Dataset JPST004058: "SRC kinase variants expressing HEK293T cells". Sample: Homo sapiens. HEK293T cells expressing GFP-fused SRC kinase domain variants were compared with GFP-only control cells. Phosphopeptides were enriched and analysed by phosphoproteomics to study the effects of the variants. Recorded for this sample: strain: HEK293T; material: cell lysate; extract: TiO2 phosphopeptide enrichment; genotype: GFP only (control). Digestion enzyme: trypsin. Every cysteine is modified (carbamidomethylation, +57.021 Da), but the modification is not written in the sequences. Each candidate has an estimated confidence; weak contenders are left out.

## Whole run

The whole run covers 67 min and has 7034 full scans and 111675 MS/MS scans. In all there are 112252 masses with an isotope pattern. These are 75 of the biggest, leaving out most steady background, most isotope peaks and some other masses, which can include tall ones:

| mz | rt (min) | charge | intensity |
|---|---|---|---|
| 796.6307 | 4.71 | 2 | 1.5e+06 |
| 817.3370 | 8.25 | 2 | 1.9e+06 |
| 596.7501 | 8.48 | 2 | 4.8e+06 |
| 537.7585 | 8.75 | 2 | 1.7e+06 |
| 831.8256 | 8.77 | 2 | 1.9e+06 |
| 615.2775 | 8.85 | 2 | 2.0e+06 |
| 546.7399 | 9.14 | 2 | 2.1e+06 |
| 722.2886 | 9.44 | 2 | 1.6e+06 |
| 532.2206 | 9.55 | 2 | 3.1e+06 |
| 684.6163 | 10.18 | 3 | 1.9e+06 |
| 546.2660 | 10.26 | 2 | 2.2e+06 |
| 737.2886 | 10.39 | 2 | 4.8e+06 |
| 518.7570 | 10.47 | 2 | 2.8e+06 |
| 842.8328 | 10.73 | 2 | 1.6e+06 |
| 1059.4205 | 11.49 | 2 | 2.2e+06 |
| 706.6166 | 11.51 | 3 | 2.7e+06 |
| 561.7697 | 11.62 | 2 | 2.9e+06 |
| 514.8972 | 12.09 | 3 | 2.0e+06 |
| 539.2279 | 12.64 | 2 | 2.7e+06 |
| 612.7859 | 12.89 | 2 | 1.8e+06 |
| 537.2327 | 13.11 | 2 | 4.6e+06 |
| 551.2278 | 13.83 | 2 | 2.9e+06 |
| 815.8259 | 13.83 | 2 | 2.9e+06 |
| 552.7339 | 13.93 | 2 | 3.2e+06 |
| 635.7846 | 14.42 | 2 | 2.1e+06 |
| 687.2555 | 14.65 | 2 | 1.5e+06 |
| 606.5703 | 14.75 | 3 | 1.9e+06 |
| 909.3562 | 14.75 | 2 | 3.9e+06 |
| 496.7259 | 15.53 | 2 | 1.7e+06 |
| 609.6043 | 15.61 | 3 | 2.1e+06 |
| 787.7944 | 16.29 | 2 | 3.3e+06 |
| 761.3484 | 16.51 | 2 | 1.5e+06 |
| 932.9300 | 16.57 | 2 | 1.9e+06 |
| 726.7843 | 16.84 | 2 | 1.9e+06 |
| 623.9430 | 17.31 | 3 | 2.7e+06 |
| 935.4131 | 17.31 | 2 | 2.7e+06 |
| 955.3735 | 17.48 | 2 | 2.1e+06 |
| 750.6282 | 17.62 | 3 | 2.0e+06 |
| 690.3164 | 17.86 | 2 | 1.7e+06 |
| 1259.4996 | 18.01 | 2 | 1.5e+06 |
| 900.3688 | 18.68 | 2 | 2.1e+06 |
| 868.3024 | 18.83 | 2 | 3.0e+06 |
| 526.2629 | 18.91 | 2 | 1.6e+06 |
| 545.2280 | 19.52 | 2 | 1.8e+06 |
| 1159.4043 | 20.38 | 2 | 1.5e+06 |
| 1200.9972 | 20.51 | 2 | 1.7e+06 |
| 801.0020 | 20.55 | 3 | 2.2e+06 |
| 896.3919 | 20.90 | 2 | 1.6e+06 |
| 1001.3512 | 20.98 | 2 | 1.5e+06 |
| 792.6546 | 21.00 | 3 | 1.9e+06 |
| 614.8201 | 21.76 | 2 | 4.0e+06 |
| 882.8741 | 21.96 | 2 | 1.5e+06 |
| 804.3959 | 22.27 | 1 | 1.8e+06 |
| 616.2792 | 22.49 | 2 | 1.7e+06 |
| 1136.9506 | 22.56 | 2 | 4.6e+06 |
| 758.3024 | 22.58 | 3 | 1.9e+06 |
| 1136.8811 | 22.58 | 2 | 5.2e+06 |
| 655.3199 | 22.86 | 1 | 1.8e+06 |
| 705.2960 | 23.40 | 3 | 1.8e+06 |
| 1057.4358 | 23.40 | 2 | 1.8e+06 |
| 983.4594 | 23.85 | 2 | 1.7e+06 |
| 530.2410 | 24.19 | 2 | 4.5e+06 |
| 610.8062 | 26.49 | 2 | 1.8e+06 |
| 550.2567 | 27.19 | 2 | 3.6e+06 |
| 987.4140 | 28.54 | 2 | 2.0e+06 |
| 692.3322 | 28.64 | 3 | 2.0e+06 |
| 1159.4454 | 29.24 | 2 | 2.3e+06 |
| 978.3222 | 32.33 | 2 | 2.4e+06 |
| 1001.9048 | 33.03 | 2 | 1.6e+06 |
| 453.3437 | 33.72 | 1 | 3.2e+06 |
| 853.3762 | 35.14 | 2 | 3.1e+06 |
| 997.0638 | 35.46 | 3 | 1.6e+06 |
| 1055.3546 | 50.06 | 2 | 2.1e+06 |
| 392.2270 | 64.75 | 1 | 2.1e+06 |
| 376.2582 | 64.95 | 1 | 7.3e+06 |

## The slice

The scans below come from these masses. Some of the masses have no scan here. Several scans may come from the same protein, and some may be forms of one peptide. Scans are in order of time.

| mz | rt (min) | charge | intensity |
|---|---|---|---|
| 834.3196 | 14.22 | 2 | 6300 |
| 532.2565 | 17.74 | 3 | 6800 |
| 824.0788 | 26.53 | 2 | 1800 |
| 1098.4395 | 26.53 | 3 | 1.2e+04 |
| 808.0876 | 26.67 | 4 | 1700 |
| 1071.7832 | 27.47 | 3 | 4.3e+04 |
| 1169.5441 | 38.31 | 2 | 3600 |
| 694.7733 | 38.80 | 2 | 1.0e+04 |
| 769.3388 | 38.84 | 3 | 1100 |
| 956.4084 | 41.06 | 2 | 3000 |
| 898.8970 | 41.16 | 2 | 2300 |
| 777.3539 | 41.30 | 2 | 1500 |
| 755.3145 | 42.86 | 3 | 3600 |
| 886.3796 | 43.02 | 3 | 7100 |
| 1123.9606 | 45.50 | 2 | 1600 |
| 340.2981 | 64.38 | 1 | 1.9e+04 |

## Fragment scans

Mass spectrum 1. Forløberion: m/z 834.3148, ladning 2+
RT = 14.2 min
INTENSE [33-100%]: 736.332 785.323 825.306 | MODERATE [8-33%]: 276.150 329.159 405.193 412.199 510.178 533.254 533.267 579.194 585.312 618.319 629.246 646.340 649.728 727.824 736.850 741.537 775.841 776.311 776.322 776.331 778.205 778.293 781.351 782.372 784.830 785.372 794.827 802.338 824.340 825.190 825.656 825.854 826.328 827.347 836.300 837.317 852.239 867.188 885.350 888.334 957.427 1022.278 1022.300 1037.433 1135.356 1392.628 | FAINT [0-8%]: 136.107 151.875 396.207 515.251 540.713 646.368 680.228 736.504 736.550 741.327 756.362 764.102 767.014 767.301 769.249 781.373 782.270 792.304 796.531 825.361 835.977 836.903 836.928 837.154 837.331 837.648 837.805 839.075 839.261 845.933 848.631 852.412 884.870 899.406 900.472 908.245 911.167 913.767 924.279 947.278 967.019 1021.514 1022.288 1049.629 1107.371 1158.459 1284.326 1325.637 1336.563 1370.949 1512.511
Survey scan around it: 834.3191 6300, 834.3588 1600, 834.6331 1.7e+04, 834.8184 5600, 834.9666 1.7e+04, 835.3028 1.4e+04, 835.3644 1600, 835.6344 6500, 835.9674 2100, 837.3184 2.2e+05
Annotated peaks: y3 +EEK (405.193) | y4 +Q (533.254) | y5 +I (646.340) | y9 (1158.459) | b3 +RGD (329.159) | b4 +T[Phospho] (510.178) | b6 +S[Phospho]T (778.205) | b8 +ED (1022.288) | b9 +I (1135.356) | y4-H2O (515.251) | b4-H3PO4 (412.199) | b5-H3PO4 (579.194) | b6-H3PO4 (680.228) | a9 (1107.371) | precursor-H3PO4++ (785.323) | precursor-H2O++ (825.306)
Likeliest peptide: RGDT[Phospho]S[Phospho]TEDIQEEK - 0.90; alternatively RGDT[Phospho]ST[Phospho]EDIQEEK - 0.10
Localization is not certain.
Source protein: C-myc promoter-binding protein (DENND4A, Q7Z401)

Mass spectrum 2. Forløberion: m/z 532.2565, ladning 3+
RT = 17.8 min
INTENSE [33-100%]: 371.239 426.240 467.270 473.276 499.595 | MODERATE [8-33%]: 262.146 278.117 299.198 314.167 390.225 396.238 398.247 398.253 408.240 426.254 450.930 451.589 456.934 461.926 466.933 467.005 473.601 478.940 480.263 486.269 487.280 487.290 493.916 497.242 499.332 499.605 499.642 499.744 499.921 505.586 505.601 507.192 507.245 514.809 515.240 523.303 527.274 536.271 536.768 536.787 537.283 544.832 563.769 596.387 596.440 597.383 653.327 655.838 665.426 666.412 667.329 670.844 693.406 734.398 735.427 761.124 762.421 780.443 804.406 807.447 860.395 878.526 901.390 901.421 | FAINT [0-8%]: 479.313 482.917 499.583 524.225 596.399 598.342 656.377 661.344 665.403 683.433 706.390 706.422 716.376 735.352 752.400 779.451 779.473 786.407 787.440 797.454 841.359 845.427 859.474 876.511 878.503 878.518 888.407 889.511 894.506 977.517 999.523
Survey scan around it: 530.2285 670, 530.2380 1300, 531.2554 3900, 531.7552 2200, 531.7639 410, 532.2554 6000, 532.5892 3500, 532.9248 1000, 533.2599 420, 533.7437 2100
Annotated peaks: y3 +PVR (371.239) | y4 +K (499.332) | y5 +P (596.387) | y9++ (536.271) | b4 (524.225) | y6-H3PO4 (665.403) | y7-H3PO4 (779.451) | y7-NH3 (860.395) | y7-H3PO4++ (390.225) | y8-H3PO4 (876.511) | y9-H3PO4++ (487.280) | y9-H2O++ (527.274) | y12-H3PO4++ (670.844) | b4-H3PO4 (426.240) | b4-NH3 (507.192) | b5-H3PO4 (523.303) | b7-H3PO4 (734.398) | b8-H3PO4 (901.390) | b10-H3PO4++ (563.769) | precursor-H3PO4+++ (499.595) | y9++ M+1 (536.768)
Likeliest peptide: RS[Phospho]SLPPNS[Phospho]PKPVR - 0.55; alternatively RSS[Phospho]LPPNS[Phospho]PKPVR - 0.45
Localization is not certain.
Source protein: C-myc promoter-binding protein (DENND4A, Q7Z401)

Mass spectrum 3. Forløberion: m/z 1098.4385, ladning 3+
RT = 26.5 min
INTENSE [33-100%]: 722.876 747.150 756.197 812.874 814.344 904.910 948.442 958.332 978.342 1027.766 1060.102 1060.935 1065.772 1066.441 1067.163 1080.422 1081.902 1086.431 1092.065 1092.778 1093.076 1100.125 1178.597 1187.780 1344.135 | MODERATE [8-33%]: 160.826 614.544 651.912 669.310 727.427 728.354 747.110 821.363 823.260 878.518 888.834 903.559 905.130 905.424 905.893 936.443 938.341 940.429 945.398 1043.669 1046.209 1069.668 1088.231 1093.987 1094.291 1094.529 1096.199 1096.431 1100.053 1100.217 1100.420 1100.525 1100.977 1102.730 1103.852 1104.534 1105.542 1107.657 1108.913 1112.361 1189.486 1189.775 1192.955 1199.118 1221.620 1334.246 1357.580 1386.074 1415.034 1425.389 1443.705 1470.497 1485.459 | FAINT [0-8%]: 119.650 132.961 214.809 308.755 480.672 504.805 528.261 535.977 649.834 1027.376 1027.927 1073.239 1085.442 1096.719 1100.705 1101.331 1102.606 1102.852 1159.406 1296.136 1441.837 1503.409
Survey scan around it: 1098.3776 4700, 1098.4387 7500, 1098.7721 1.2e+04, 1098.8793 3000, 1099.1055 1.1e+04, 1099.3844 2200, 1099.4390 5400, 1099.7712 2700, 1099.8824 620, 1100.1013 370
Annotated peaks: none
Likeliest peptide: none found

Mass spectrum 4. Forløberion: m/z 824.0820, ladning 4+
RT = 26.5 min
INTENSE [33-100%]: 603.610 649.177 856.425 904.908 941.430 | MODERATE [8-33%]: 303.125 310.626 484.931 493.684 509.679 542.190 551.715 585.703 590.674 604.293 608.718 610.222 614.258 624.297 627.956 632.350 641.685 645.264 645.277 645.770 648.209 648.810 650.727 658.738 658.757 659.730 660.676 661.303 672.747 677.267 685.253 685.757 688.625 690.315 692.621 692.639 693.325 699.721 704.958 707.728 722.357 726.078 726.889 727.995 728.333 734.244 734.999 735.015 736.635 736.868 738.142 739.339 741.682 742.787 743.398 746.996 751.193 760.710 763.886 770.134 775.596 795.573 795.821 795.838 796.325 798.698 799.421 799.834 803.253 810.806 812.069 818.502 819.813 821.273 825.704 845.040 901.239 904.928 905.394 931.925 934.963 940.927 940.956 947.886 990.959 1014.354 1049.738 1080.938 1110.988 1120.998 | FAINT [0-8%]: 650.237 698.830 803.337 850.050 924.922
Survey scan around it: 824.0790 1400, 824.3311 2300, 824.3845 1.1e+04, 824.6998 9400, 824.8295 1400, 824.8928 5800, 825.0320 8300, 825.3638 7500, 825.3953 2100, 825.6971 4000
Annotated peaks: y6 (690.315) | y12++ (624.297) | y14++ +PV (722.357) | y17++ +PST[Phospho] (904.908) | y17+++ (603.610) | y19++ +TA (990.959) | y21+++ +SN (727.995) | y22+++ +G (746.996) | y27+++ (905.394) | b8 (901.239) | b14++ (707.728) | b31+++ (1049.738) | y15-H3PO4++ (763.886) | y18-NH3++ (931.925) | y22-H2O++ (1110.988) | b6-H3PO4 (649.177) | b8-H3PO4 (803.253) | b11-H3PO4 (1014.354) | b13-H2O++ (648.209) | b14-H3PO4++ (658.738) | b15-H2O++ (734.244) | b16-H3PO4++ (742.787) | precursor-NH3++++ (819.813) | y21+++ M+1 (728.333)
Likeliest peptide: S[Phospho]HMSGS[Phospho]PGPGGSNTAPST[Phospho]PVIGGSDKPGMEEK - 0.50; alternatively SHMS[Phospho]GS[Phospho]PGPGGSNTAPST[Phospho]PVIGGSDKPGMEEK - 0.15; alternatively S[Phospho]HMS[Phospho]GSPGPGGSNTAPST[Phospho]PVIGGSDKPGMEEK - 0.10; alternatively S[Phospho]HMSGS[Phospho]PGPGGSNTAPS[Phospho]TPVIGGSDKPGMEEK - 0.05
Localization is not certain.
Source protein: Extended synaptotagmin-2 (ESYT2, A0FGR8)

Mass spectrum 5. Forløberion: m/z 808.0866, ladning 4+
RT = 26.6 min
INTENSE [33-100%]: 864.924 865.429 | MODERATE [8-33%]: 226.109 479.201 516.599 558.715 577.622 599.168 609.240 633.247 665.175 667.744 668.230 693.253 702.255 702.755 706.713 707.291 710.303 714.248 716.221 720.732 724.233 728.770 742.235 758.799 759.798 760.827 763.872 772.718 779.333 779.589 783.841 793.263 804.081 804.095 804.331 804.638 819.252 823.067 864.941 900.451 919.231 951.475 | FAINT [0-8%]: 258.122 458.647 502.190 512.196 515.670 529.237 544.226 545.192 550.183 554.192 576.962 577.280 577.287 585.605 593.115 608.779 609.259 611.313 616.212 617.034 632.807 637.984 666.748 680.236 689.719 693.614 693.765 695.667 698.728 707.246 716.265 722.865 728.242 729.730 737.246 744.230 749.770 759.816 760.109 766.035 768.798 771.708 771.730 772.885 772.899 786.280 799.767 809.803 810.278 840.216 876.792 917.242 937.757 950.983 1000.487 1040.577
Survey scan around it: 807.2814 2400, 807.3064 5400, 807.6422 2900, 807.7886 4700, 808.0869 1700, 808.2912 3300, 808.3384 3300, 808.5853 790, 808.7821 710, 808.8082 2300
Annotated peaks: y15++ (772.885) | y17++ +PS (864.924) | y17+++ (576.962) | y18++ +A (900.451) | y19++ +T (950.983) | y24+++ (771.708) | y26+++ +PG (823.067) | b8 (917.242) | b16++ (799.767) | y15-H2O++ (763.872) | b6-H3PO4 (665.175) | b8-H3PO4 (819.252) | b9-H3PO4++ (458.647) | b11-H3PO4++ (515.670) | b12-H2O++ (599.168) | b13-H3PO4++ (616.212) | b14-H3PO4++ (666.748) | b14-H2O++ (706.713) | b15-H3PO4++ (702.255) | b15-H2O++ (742.235) | b15-H3PO4++ M+1 (702.755) | y17++ M+1 (865.429)
Likeliest peptide: S[Phospho]HM[Oxidation]SGS[Phospho]PGPGGSNTAPSTPVIGGSDKPGMEEK - 0.55; alternatively SHM[Oxidation]S[Phospho]GS[Phospho]PGPGGSNTAPSTPVIGGSDKPGMEEK - 0.15; alternatively S[Phospho]HM[Oxidation]S[Phospho]GSPGPGGSNTAPSTPVIGGSDKPGMEEK - 0.15
Localization is not certain.
Source protein: Extended synaptotagmin-2 (ESYT2, A0FGR8)

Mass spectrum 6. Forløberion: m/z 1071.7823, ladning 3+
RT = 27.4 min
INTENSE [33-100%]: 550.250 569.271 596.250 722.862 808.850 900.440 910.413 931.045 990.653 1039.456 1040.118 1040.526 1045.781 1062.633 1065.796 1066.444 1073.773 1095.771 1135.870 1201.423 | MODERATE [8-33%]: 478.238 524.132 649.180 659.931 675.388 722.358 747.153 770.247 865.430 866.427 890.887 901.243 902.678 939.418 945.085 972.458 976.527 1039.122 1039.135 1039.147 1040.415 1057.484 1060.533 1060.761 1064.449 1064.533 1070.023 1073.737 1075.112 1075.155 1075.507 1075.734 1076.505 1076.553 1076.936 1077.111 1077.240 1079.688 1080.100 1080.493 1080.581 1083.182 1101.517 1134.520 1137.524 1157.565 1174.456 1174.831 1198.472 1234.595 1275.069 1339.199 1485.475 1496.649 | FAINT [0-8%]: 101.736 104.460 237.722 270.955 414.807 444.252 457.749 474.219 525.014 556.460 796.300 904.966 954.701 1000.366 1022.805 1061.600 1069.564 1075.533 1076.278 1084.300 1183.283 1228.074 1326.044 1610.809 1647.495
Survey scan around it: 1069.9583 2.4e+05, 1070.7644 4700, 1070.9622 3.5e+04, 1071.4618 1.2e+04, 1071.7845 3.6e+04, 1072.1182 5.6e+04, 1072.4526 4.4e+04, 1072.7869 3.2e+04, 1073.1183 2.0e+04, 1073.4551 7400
Annotated peaks: y11 (1134.520) | y14++ +PVI (722.358) | y18++ (900.440) | b6 (747.153) | b8 +PG (901.243) | b15 (1485.475) | b21++ (1040.415) | b25++ (1198.472) | b6-H3PO4 (649.180) | precursor-H3PO4+++ (1039.122) | precursor-H2O+++ (1065.796) | precursor-H3PO4+++ M+1 (1039.456)
Likeliest peptide: S[Phospho]HMSGS[Phospho]PGPGGSNTAPSTPVIGGSDKPGMEEK - 0.40; alternatively S[Phospho]HMS[Phospho]GSPGPGGSNTAPSTPVIGGSDKPGMEEK - 0.20
Localization is not certain.
Source protein: Extended synaptotagmin-2 (ESYT2, A0FGR8), if the peptide is right

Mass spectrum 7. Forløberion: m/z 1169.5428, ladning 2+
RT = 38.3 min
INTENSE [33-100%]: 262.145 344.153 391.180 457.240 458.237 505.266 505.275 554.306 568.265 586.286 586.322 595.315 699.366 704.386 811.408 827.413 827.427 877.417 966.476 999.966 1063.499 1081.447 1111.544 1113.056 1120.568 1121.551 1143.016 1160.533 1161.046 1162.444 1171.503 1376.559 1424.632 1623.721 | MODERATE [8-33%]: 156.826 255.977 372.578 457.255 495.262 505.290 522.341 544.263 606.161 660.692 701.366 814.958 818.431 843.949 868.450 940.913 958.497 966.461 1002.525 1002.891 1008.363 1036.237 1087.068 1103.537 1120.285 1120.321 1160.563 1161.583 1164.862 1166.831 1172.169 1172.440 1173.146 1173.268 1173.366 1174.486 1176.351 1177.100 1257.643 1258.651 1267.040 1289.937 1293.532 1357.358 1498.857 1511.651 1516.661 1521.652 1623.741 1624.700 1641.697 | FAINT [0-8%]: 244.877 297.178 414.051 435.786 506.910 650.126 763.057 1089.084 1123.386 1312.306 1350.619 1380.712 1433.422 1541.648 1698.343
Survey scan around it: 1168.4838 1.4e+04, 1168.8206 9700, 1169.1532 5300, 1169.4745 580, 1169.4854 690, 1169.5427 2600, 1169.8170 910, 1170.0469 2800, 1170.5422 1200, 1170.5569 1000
Annotated peaks: y2 +DK (262.145) | y3 +E (391.180) | y6 +SLL (704.386) | y7 +N (818.431) | y10 +DVQ (1160.563) | y11 +P (1257.643) | y12 +S[Phospho] (1424.632) | y13 +S (1511.651) | b3 +NTQ (344.153) | b4 +I (457.240) | b5 +E (586.286) | b6 +L (699.366) | b7 +Q (827.427) | b9 +SS[Phospho] (1081.447) | b11 +PD (1293.532) | y19-H2O++ (1103.537) | b5-H2O (568.265) | b15-H3PO4 (1623.741) | precursor-H3PO4++ (1120.568) | precursor-H2O++ (1160.533) | precursor-NH3++ (1161.046)
Likeliest peptide: NTQIELQSS[Phospho]PDVQNSLLEDK - 0.75; alternatively NTQIELQS[Phospho]SPDVQNSLLEDK - 0.20
Localization is not certain.
Source protein: Protein TASOR (TASOR, Q9UK61)

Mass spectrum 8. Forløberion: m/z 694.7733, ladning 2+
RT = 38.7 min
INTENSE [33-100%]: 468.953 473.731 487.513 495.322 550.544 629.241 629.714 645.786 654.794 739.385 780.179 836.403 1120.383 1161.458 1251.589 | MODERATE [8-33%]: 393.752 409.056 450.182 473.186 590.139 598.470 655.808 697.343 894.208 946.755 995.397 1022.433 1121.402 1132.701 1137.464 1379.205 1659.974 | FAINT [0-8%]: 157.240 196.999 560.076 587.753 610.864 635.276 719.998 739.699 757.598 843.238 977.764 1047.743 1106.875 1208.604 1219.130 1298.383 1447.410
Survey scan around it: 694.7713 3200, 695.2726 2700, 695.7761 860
Annotated peaks: none
Likeliest peptide: no confident match

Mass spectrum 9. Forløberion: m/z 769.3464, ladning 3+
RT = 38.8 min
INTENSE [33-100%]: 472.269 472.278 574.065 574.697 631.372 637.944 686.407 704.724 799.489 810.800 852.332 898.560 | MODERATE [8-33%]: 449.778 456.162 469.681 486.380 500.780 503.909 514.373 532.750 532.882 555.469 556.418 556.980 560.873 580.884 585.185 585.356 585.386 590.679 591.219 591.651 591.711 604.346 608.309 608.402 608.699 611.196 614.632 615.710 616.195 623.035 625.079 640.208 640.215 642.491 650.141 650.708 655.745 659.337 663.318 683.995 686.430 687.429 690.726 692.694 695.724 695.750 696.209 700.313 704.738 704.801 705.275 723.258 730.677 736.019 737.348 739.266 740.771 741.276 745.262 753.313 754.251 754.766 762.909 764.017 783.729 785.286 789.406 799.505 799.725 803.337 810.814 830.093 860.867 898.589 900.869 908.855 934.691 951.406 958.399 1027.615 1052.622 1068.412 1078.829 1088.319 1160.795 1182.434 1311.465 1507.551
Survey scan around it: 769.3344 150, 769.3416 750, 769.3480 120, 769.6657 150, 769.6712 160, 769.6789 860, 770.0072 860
Annotated peaks: y4 (472.278) | y5 +I (585.356) | y6 +T (686.407) | y7 +L (799.489) | y8 +V (898.560) | y8++ (449.778) | y9 +E (1027.615) | b7 (753.313) | b11++ (640.208) | b12++ +E (704.724) | b13 +V (1507.551) | b13++ (754.251) | b14++ +L (810.800) | b11-H3PO4++ (591.219) | b12-H3PO4++ (655.745) | b12-H2O++ (695.724) | b12-NH3++ (696.209) | b13-H3PO4++ (705.275) | b13-H2O++ (745.262) | b15-H2O++ (852.332) | b16-H2O++ (908.855)
Likeliest peptide: SLHGDDQDS[Phospho]EDEVLTIPEVK - 0.65; alternatively S[Phospho]LHGDDQDSEDEVLTIPEVK - 0.15
Localization is not certain.
Source protein: Cation-independent mannose-6-phosphate receptor (IGF2R, P11717)

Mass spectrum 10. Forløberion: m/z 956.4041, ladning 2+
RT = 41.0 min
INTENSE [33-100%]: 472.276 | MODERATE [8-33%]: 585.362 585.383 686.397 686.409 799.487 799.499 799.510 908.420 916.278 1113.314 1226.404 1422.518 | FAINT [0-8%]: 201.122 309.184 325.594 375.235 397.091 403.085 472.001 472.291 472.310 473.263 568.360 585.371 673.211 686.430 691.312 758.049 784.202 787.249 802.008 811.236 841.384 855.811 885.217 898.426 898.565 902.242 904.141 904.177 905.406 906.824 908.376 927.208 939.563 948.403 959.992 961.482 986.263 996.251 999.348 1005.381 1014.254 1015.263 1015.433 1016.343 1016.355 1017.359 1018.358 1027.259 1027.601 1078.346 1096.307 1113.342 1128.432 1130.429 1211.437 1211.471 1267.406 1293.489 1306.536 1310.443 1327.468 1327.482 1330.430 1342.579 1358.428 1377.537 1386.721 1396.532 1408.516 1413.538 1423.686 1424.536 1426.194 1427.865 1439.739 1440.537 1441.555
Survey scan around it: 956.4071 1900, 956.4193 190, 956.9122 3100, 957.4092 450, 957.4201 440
Annotated peaks: y4 (472.276) | y5 +I (585.362) | y6 +T (686.409) | y7 +L (799.487) | y8 +V (898.565) | y9 +E (1027.601) | y14++ (841.384) | b7 (885.217) | b8 +E (1014.254) | b9 +V (1113.314) | b10 +L (1226.404) | b11 +T (1327.468) | b12 +I (1440.537) | b7-H3PO4 (787.249) | b8-H3PO4 (916.278) | b8-H2O (996.251) | b9-NH3 (1096.307) | b10-H3PO4 (1128.432) | b11-NH3 (1310.443) | b12-H3PO4 (1342.579) | b12-H2O (1422.518) | a8 (986.263) | b8 M+1 (1015.263)
Likeliest peptide: DDQDS[Phospho]EDEVLTIPEVK - 0.85
Source protein: Cation-independent mannose-6-phosphate receptor (IGF2R, P11717)

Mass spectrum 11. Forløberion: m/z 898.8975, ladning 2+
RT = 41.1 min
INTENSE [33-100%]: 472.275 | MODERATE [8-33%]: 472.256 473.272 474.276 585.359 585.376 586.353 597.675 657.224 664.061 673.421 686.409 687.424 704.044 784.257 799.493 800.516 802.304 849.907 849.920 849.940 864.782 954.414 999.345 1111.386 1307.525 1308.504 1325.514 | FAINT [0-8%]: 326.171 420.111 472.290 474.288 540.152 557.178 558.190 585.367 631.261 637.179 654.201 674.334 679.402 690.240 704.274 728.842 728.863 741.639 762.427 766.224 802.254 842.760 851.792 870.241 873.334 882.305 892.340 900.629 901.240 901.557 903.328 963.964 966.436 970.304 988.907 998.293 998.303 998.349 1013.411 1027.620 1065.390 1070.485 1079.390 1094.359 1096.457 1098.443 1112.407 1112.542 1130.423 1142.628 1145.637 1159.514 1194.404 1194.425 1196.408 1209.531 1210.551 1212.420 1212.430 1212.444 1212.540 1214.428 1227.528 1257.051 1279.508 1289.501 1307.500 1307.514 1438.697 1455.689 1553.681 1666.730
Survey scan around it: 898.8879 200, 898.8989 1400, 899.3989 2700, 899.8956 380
Relative to scan 10, the neutral mass is about 115.01 Da lighter. Shared peaks include scan 10's y4, y5, y6, y7 and y9. Moved by the same mass: that scan's b9 to 998.303 (b8 here), b10 to 1111.386 (b9 here), b11 to 1212.430 (b10 here), b12 to 1325.514 (b11 here).
Annotated peaks: y4 (472.275) | y5 +I (585.359) | y6 +T (686.409) | y7 +L (799.493) | y9 +EV (1027.620) | y10 +D (1142.628) | y13 +DS[Phospho]E (1553.681) | b8 (998.303) | b9 +L (1111.386) | b10 +T (1212.430) | b11 +I (1325.514) | b5-H3PO4 (557.178) | b9-H3PO4 (1013.411) | b9-NH3 (1094.359) | b10-H2O (1194.425) | b11-H3PO4 (1227.528) | b11-H2O (1307.500) | b11-NH3 (1308.504) | a8 (970.304) | precursor-H3PO4++ (849.907) | int(PEV) (326.171)
Likeliest peptide: DQDS[Phospho]EDEVLTIPEVK - 0.99
Source protein: Cation-independent mannose-6-phosphate receptor (IGF2R, P11717)

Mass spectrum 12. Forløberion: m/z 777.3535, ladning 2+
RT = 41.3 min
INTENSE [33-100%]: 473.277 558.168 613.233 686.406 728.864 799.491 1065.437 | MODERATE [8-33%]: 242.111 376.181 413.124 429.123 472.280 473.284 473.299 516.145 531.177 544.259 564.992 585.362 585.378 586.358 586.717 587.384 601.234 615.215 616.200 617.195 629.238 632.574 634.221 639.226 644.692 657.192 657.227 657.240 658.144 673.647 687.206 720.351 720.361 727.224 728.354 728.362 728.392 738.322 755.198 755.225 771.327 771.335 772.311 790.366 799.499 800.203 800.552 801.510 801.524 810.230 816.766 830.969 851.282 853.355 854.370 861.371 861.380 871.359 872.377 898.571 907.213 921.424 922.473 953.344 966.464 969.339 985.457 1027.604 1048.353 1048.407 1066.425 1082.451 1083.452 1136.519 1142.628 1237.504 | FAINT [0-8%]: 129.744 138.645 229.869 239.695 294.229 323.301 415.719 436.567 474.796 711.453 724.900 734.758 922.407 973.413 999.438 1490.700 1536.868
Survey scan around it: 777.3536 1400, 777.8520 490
Against scan 11, the neutral mass is about 243.09 Da lighter. Shared peaks include scan 11's y4, y5, y6, y7, y9 and y10. Shifted by that mass: that scan's b8 to 755.225 (b6 here), b10 to 969.339 (b8 here).
Annotated peaks: y4 (472.280) | y5 +I (585.362) | y6 +T (686.406) | y7 +L (799.491) | y8 +V (898.571) | y9 +E (1027.604) | y10 +D (1142.628) | b6 (755.225) | b8 +LT (969.339) | b4-H3PO4 (429.123) | b5-H3PO4 (558.168) | b6-H3PO4 (657.240) | b8-H3PO4 (871.359) | precursor-H3PO4++ (728.362)
Likeliest peptide: DS[Phospho]EDEVLTIPEVK - 0.99
Source protein: Cation-independent mannose-6-phosphate receptor (IGF2R, P11717)

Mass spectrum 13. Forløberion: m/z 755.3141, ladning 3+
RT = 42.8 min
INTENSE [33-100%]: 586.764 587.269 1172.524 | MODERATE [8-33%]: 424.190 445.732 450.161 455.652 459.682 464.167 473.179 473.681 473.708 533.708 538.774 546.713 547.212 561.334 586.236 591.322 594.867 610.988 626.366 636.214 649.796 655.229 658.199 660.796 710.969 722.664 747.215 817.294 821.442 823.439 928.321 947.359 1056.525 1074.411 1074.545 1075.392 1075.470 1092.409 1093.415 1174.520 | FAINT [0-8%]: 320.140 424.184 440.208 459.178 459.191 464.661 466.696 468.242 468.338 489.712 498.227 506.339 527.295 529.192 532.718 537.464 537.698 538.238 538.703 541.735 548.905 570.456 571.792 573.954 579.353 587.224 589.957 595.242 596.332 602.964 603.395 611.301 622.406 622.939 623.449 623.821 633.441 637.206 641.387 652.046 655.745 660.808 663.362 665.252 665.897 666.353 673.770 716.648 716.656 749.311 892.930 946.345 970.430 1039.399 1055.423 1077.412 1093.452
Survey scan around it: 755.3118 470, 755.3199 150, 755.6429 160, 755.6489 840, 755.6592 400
Annotated peaks: y7 (821.442) | y9 +SS[Phospho] (1075.470) | y9++ (538.238) | y10 +P (1172.524) | y10++ (586.764) | b6 (817.294) | b7++ +Q (473.179) | b8 +F (1092.409) | b8++ (546.713) | b9++ +P (595.242) | y8-H2O (970.430) | y8-H3PO4++ (445.732) | y10-H3PO4 (1074.545) | y11-H3PO4++ (611.301) | b5-H2O (636.214) | b5-NH3 (637.206) | b7-NH3 (928.321) | b7-H3PO4++ (424.190) | b7-H2O++ (464.167) | b7-NH3++ (464.661) | b8-H2O (1074.411) | b8-NH3 (1075.392) | b8-H2O++ (537.698) | b9-H2O++ (586.236) | precursor-H3PO4+++ (722.664) | precursor-H2O+++ (749.311) | b8++ M+1 (547.212) | y10++ M+1 (587.269) | b8 M+1 (1093.415)
Likeliest peptide: QRS[Phospho]SDYQFPSS[Phospho]PFTDTLK - 0.40; alternatively QRSS[Phospho]DYQFPSS[Phospho]PFTDTLK - 0.35; alternatively QRSSDY[Phospho]QFPSS[Phospho]PFTDTLK - 0.15
Localization is not certain.
Source protein: Protein TASOR (TASOR, Q9UK61)

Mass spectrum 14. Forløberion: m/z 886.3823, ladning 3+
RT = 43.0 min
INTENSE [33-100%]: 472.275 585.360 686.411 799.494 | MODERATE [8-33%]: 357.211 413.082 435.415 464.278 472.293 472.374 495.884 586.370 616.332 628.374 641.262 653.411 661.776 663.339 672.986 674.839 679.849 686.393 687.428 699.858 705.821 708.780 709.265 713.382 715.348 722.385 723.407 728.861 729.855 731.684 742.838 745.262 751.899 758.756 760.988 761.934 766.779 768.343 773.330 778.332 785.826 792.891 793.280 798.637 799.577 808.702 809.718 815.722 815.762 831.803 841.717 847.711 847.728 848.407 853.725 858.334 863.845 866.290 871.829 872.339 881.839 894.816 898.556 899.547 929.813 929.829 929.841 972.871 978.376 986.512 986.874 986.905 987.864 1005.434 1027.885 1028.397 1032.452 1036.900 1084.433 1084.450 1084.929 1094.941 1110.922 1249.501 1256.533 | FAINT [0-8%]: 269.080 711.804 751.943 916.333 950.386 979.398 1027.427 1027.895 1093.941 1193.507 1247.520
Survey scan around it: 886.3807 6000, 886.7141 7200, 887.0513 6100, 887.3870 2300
Annotated peaks: y4 (472.275) | y5 +I (585.360) | y6 +T (686.411) | y7 +L (799.494) | y8 +V (898.556) | y20++ (1193.507) | b14++ (815.762) | b16++ +EV (929.829) | b18++ +LT (1036.900) | y3-H2O (357.211) | y13-H2O++ (768.343) | b13-H3PO4++ (709.265) | b14-H3PO4++ (766.779) | b18-H2O++ (1027.885) | b18-NH3++ (1028.397) | b19-H2O++ (1084.433) | b19-NH3++ (1084.929) | b22-NH3++ (1247.520) | precursor-H3PO4+++ (853.725)
Likeliest peptide: ALSS[Phospho]LHGDDQDS[Phospho]EDEVLTIPEVK - 0.35; alternatively ALS[Phospho]S[Phospho]LHGDDQDSEDEVLTIPEVK - 0.30; alternatively ALS[Phospho]SLHGDDQDS[Phospho]EDEVLTIPEVK - 0.25
Localization is not certain.
Source protein: Cation-independent mannose-6-phosphate receptor (IGF2R, P11717)

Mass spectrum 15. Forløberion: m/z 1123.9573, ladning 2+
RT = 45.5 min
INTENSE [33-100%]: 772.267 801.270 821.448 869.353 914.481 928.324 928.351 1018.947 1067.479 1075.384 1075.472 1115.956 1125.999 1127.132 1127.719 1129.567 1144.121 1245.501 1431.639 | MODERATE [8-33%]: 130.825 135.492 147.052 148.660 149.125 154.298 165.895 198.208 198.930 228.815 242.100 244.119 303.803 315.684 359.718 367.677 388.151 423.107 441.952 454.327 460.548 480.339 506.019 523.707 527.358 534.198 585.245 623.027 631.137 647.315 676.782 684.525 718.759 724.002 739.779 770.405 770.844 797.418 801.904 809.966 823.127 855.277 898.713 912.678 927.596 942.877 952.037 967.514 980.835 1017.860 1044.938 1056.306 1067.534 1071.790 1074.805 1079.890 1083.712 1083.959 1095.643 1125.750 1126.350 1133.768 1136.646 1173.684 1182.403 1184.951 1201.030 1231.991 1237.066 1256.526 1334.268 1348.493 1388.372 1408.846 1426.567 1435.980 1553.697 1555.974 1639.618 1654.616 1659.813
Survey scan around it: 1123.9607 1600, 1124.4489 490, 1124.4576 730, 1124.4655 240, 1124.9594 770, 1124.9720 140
Annotated peaks: y7 (821.448) | y9 +SS[Phospho] (1075.472) | b7 (928.324) | b8 +F (1075.384)
Likeliest peptide: [Gln->pyro-Glu]-QRSSDY[Phospho]QFPSS[Phospho]PFTDTLK - 0.40; alternatively [Gln->pyro-Glu]-QRSSDY[Phospho]QFPS[Phospho]SPFTDTLK - 0.20
Localization is not certain.
Source protein: Protein TASOR (TASOR, Q9UK61), if the peptide is right

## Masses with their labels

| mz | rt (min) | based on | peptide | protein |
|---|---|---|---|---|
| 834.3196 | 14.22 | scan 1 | RGDT[Phospho]S[Phospho]TEDIQEEK (site uncertain) | DENND4A |
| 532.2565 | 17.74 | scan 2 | RS[Phospho]SLPPNS[Phospho]PKPVR (site uncertain) | DENND4A |
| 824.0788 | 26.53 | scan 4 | S[Phospho]HMSGS[Phospho]PGPGGSNTAPST[Phospho]PVIGGSDKPGMEEK (site uncertain) | ESYT2 |
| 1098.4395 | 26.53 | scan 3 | unassigned | - |
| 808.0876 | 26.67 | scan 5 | S[Phospho]HM[Oxidation]SGS[Phospho]PGPGGSNTAPSTPVIGGSDKPGMEEK (site uncertain) | ESYT2 |
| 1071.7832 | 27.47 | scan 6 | S[Phospho]HMSGS[Phospho]PGPGGSNTAPSTPVIGGSDKPGMEEK (only a guess) | ESYT2, if the peptide is right |
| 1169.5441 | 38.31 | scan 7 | NTQIELQSS[Phospho]PDVQNSLLEDK (site uncertain) | TASOR |
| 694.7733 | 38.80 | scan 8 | unassigned | - |
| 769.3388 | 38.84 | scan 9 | SLHGDDQDS[Phospho]EDEVLTIPEVK (site uncertain) | IGF2R |
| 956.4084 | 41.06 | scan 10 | DDQDS[Phospho]EDEVLTIPEVK | IGF2R |
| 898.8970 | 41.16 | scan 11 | DQDS[Phospho]EDEVLTIPEVK | IGF2R |
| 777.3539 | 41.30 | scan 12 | DS[Phospho]EDEVLTIPEVK | IGF2R |
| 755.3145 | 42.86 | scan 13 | QRS[Phospho]SDYQFPSS[Phospho]PFTDTLK (site uncertain) | TASOR |
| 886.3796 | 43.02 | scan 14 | ALSS[Phospho]LHGDDQDS[Phospho]EDEVLTIPEVK (site uncertain) | IGF2R |
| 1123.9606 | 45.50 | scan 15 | [Gln->pyro-Glu]-QRSSDY[Phospho]QFPSS[Phospho]PFTDTLK (only a guess) | TASOR, if the peptide is right |
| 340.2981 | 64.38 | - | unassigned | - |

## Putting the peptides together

- Scans 1 and 2: 2 peptides of C-myc promoter-binding protein (DENND4A, Q7Z401). These scans cover residues 918-930 and 1249-1261 of its 1863 residues.
- Scans 7 and 13: 2 peptides of Protein TASOR (TASOR, Q9UK61). These scans cover residues 969-986 and 1544-1563 of its 1670 residues. Scan 15 may belong here too.
- Scans 9, 10, 11, 12 and 14: 5 peptides of Cation-independent mannose-6-phosphate receptor (IGF2R, P11717). These scans cover residues 2398-2420 of its 2491 residues.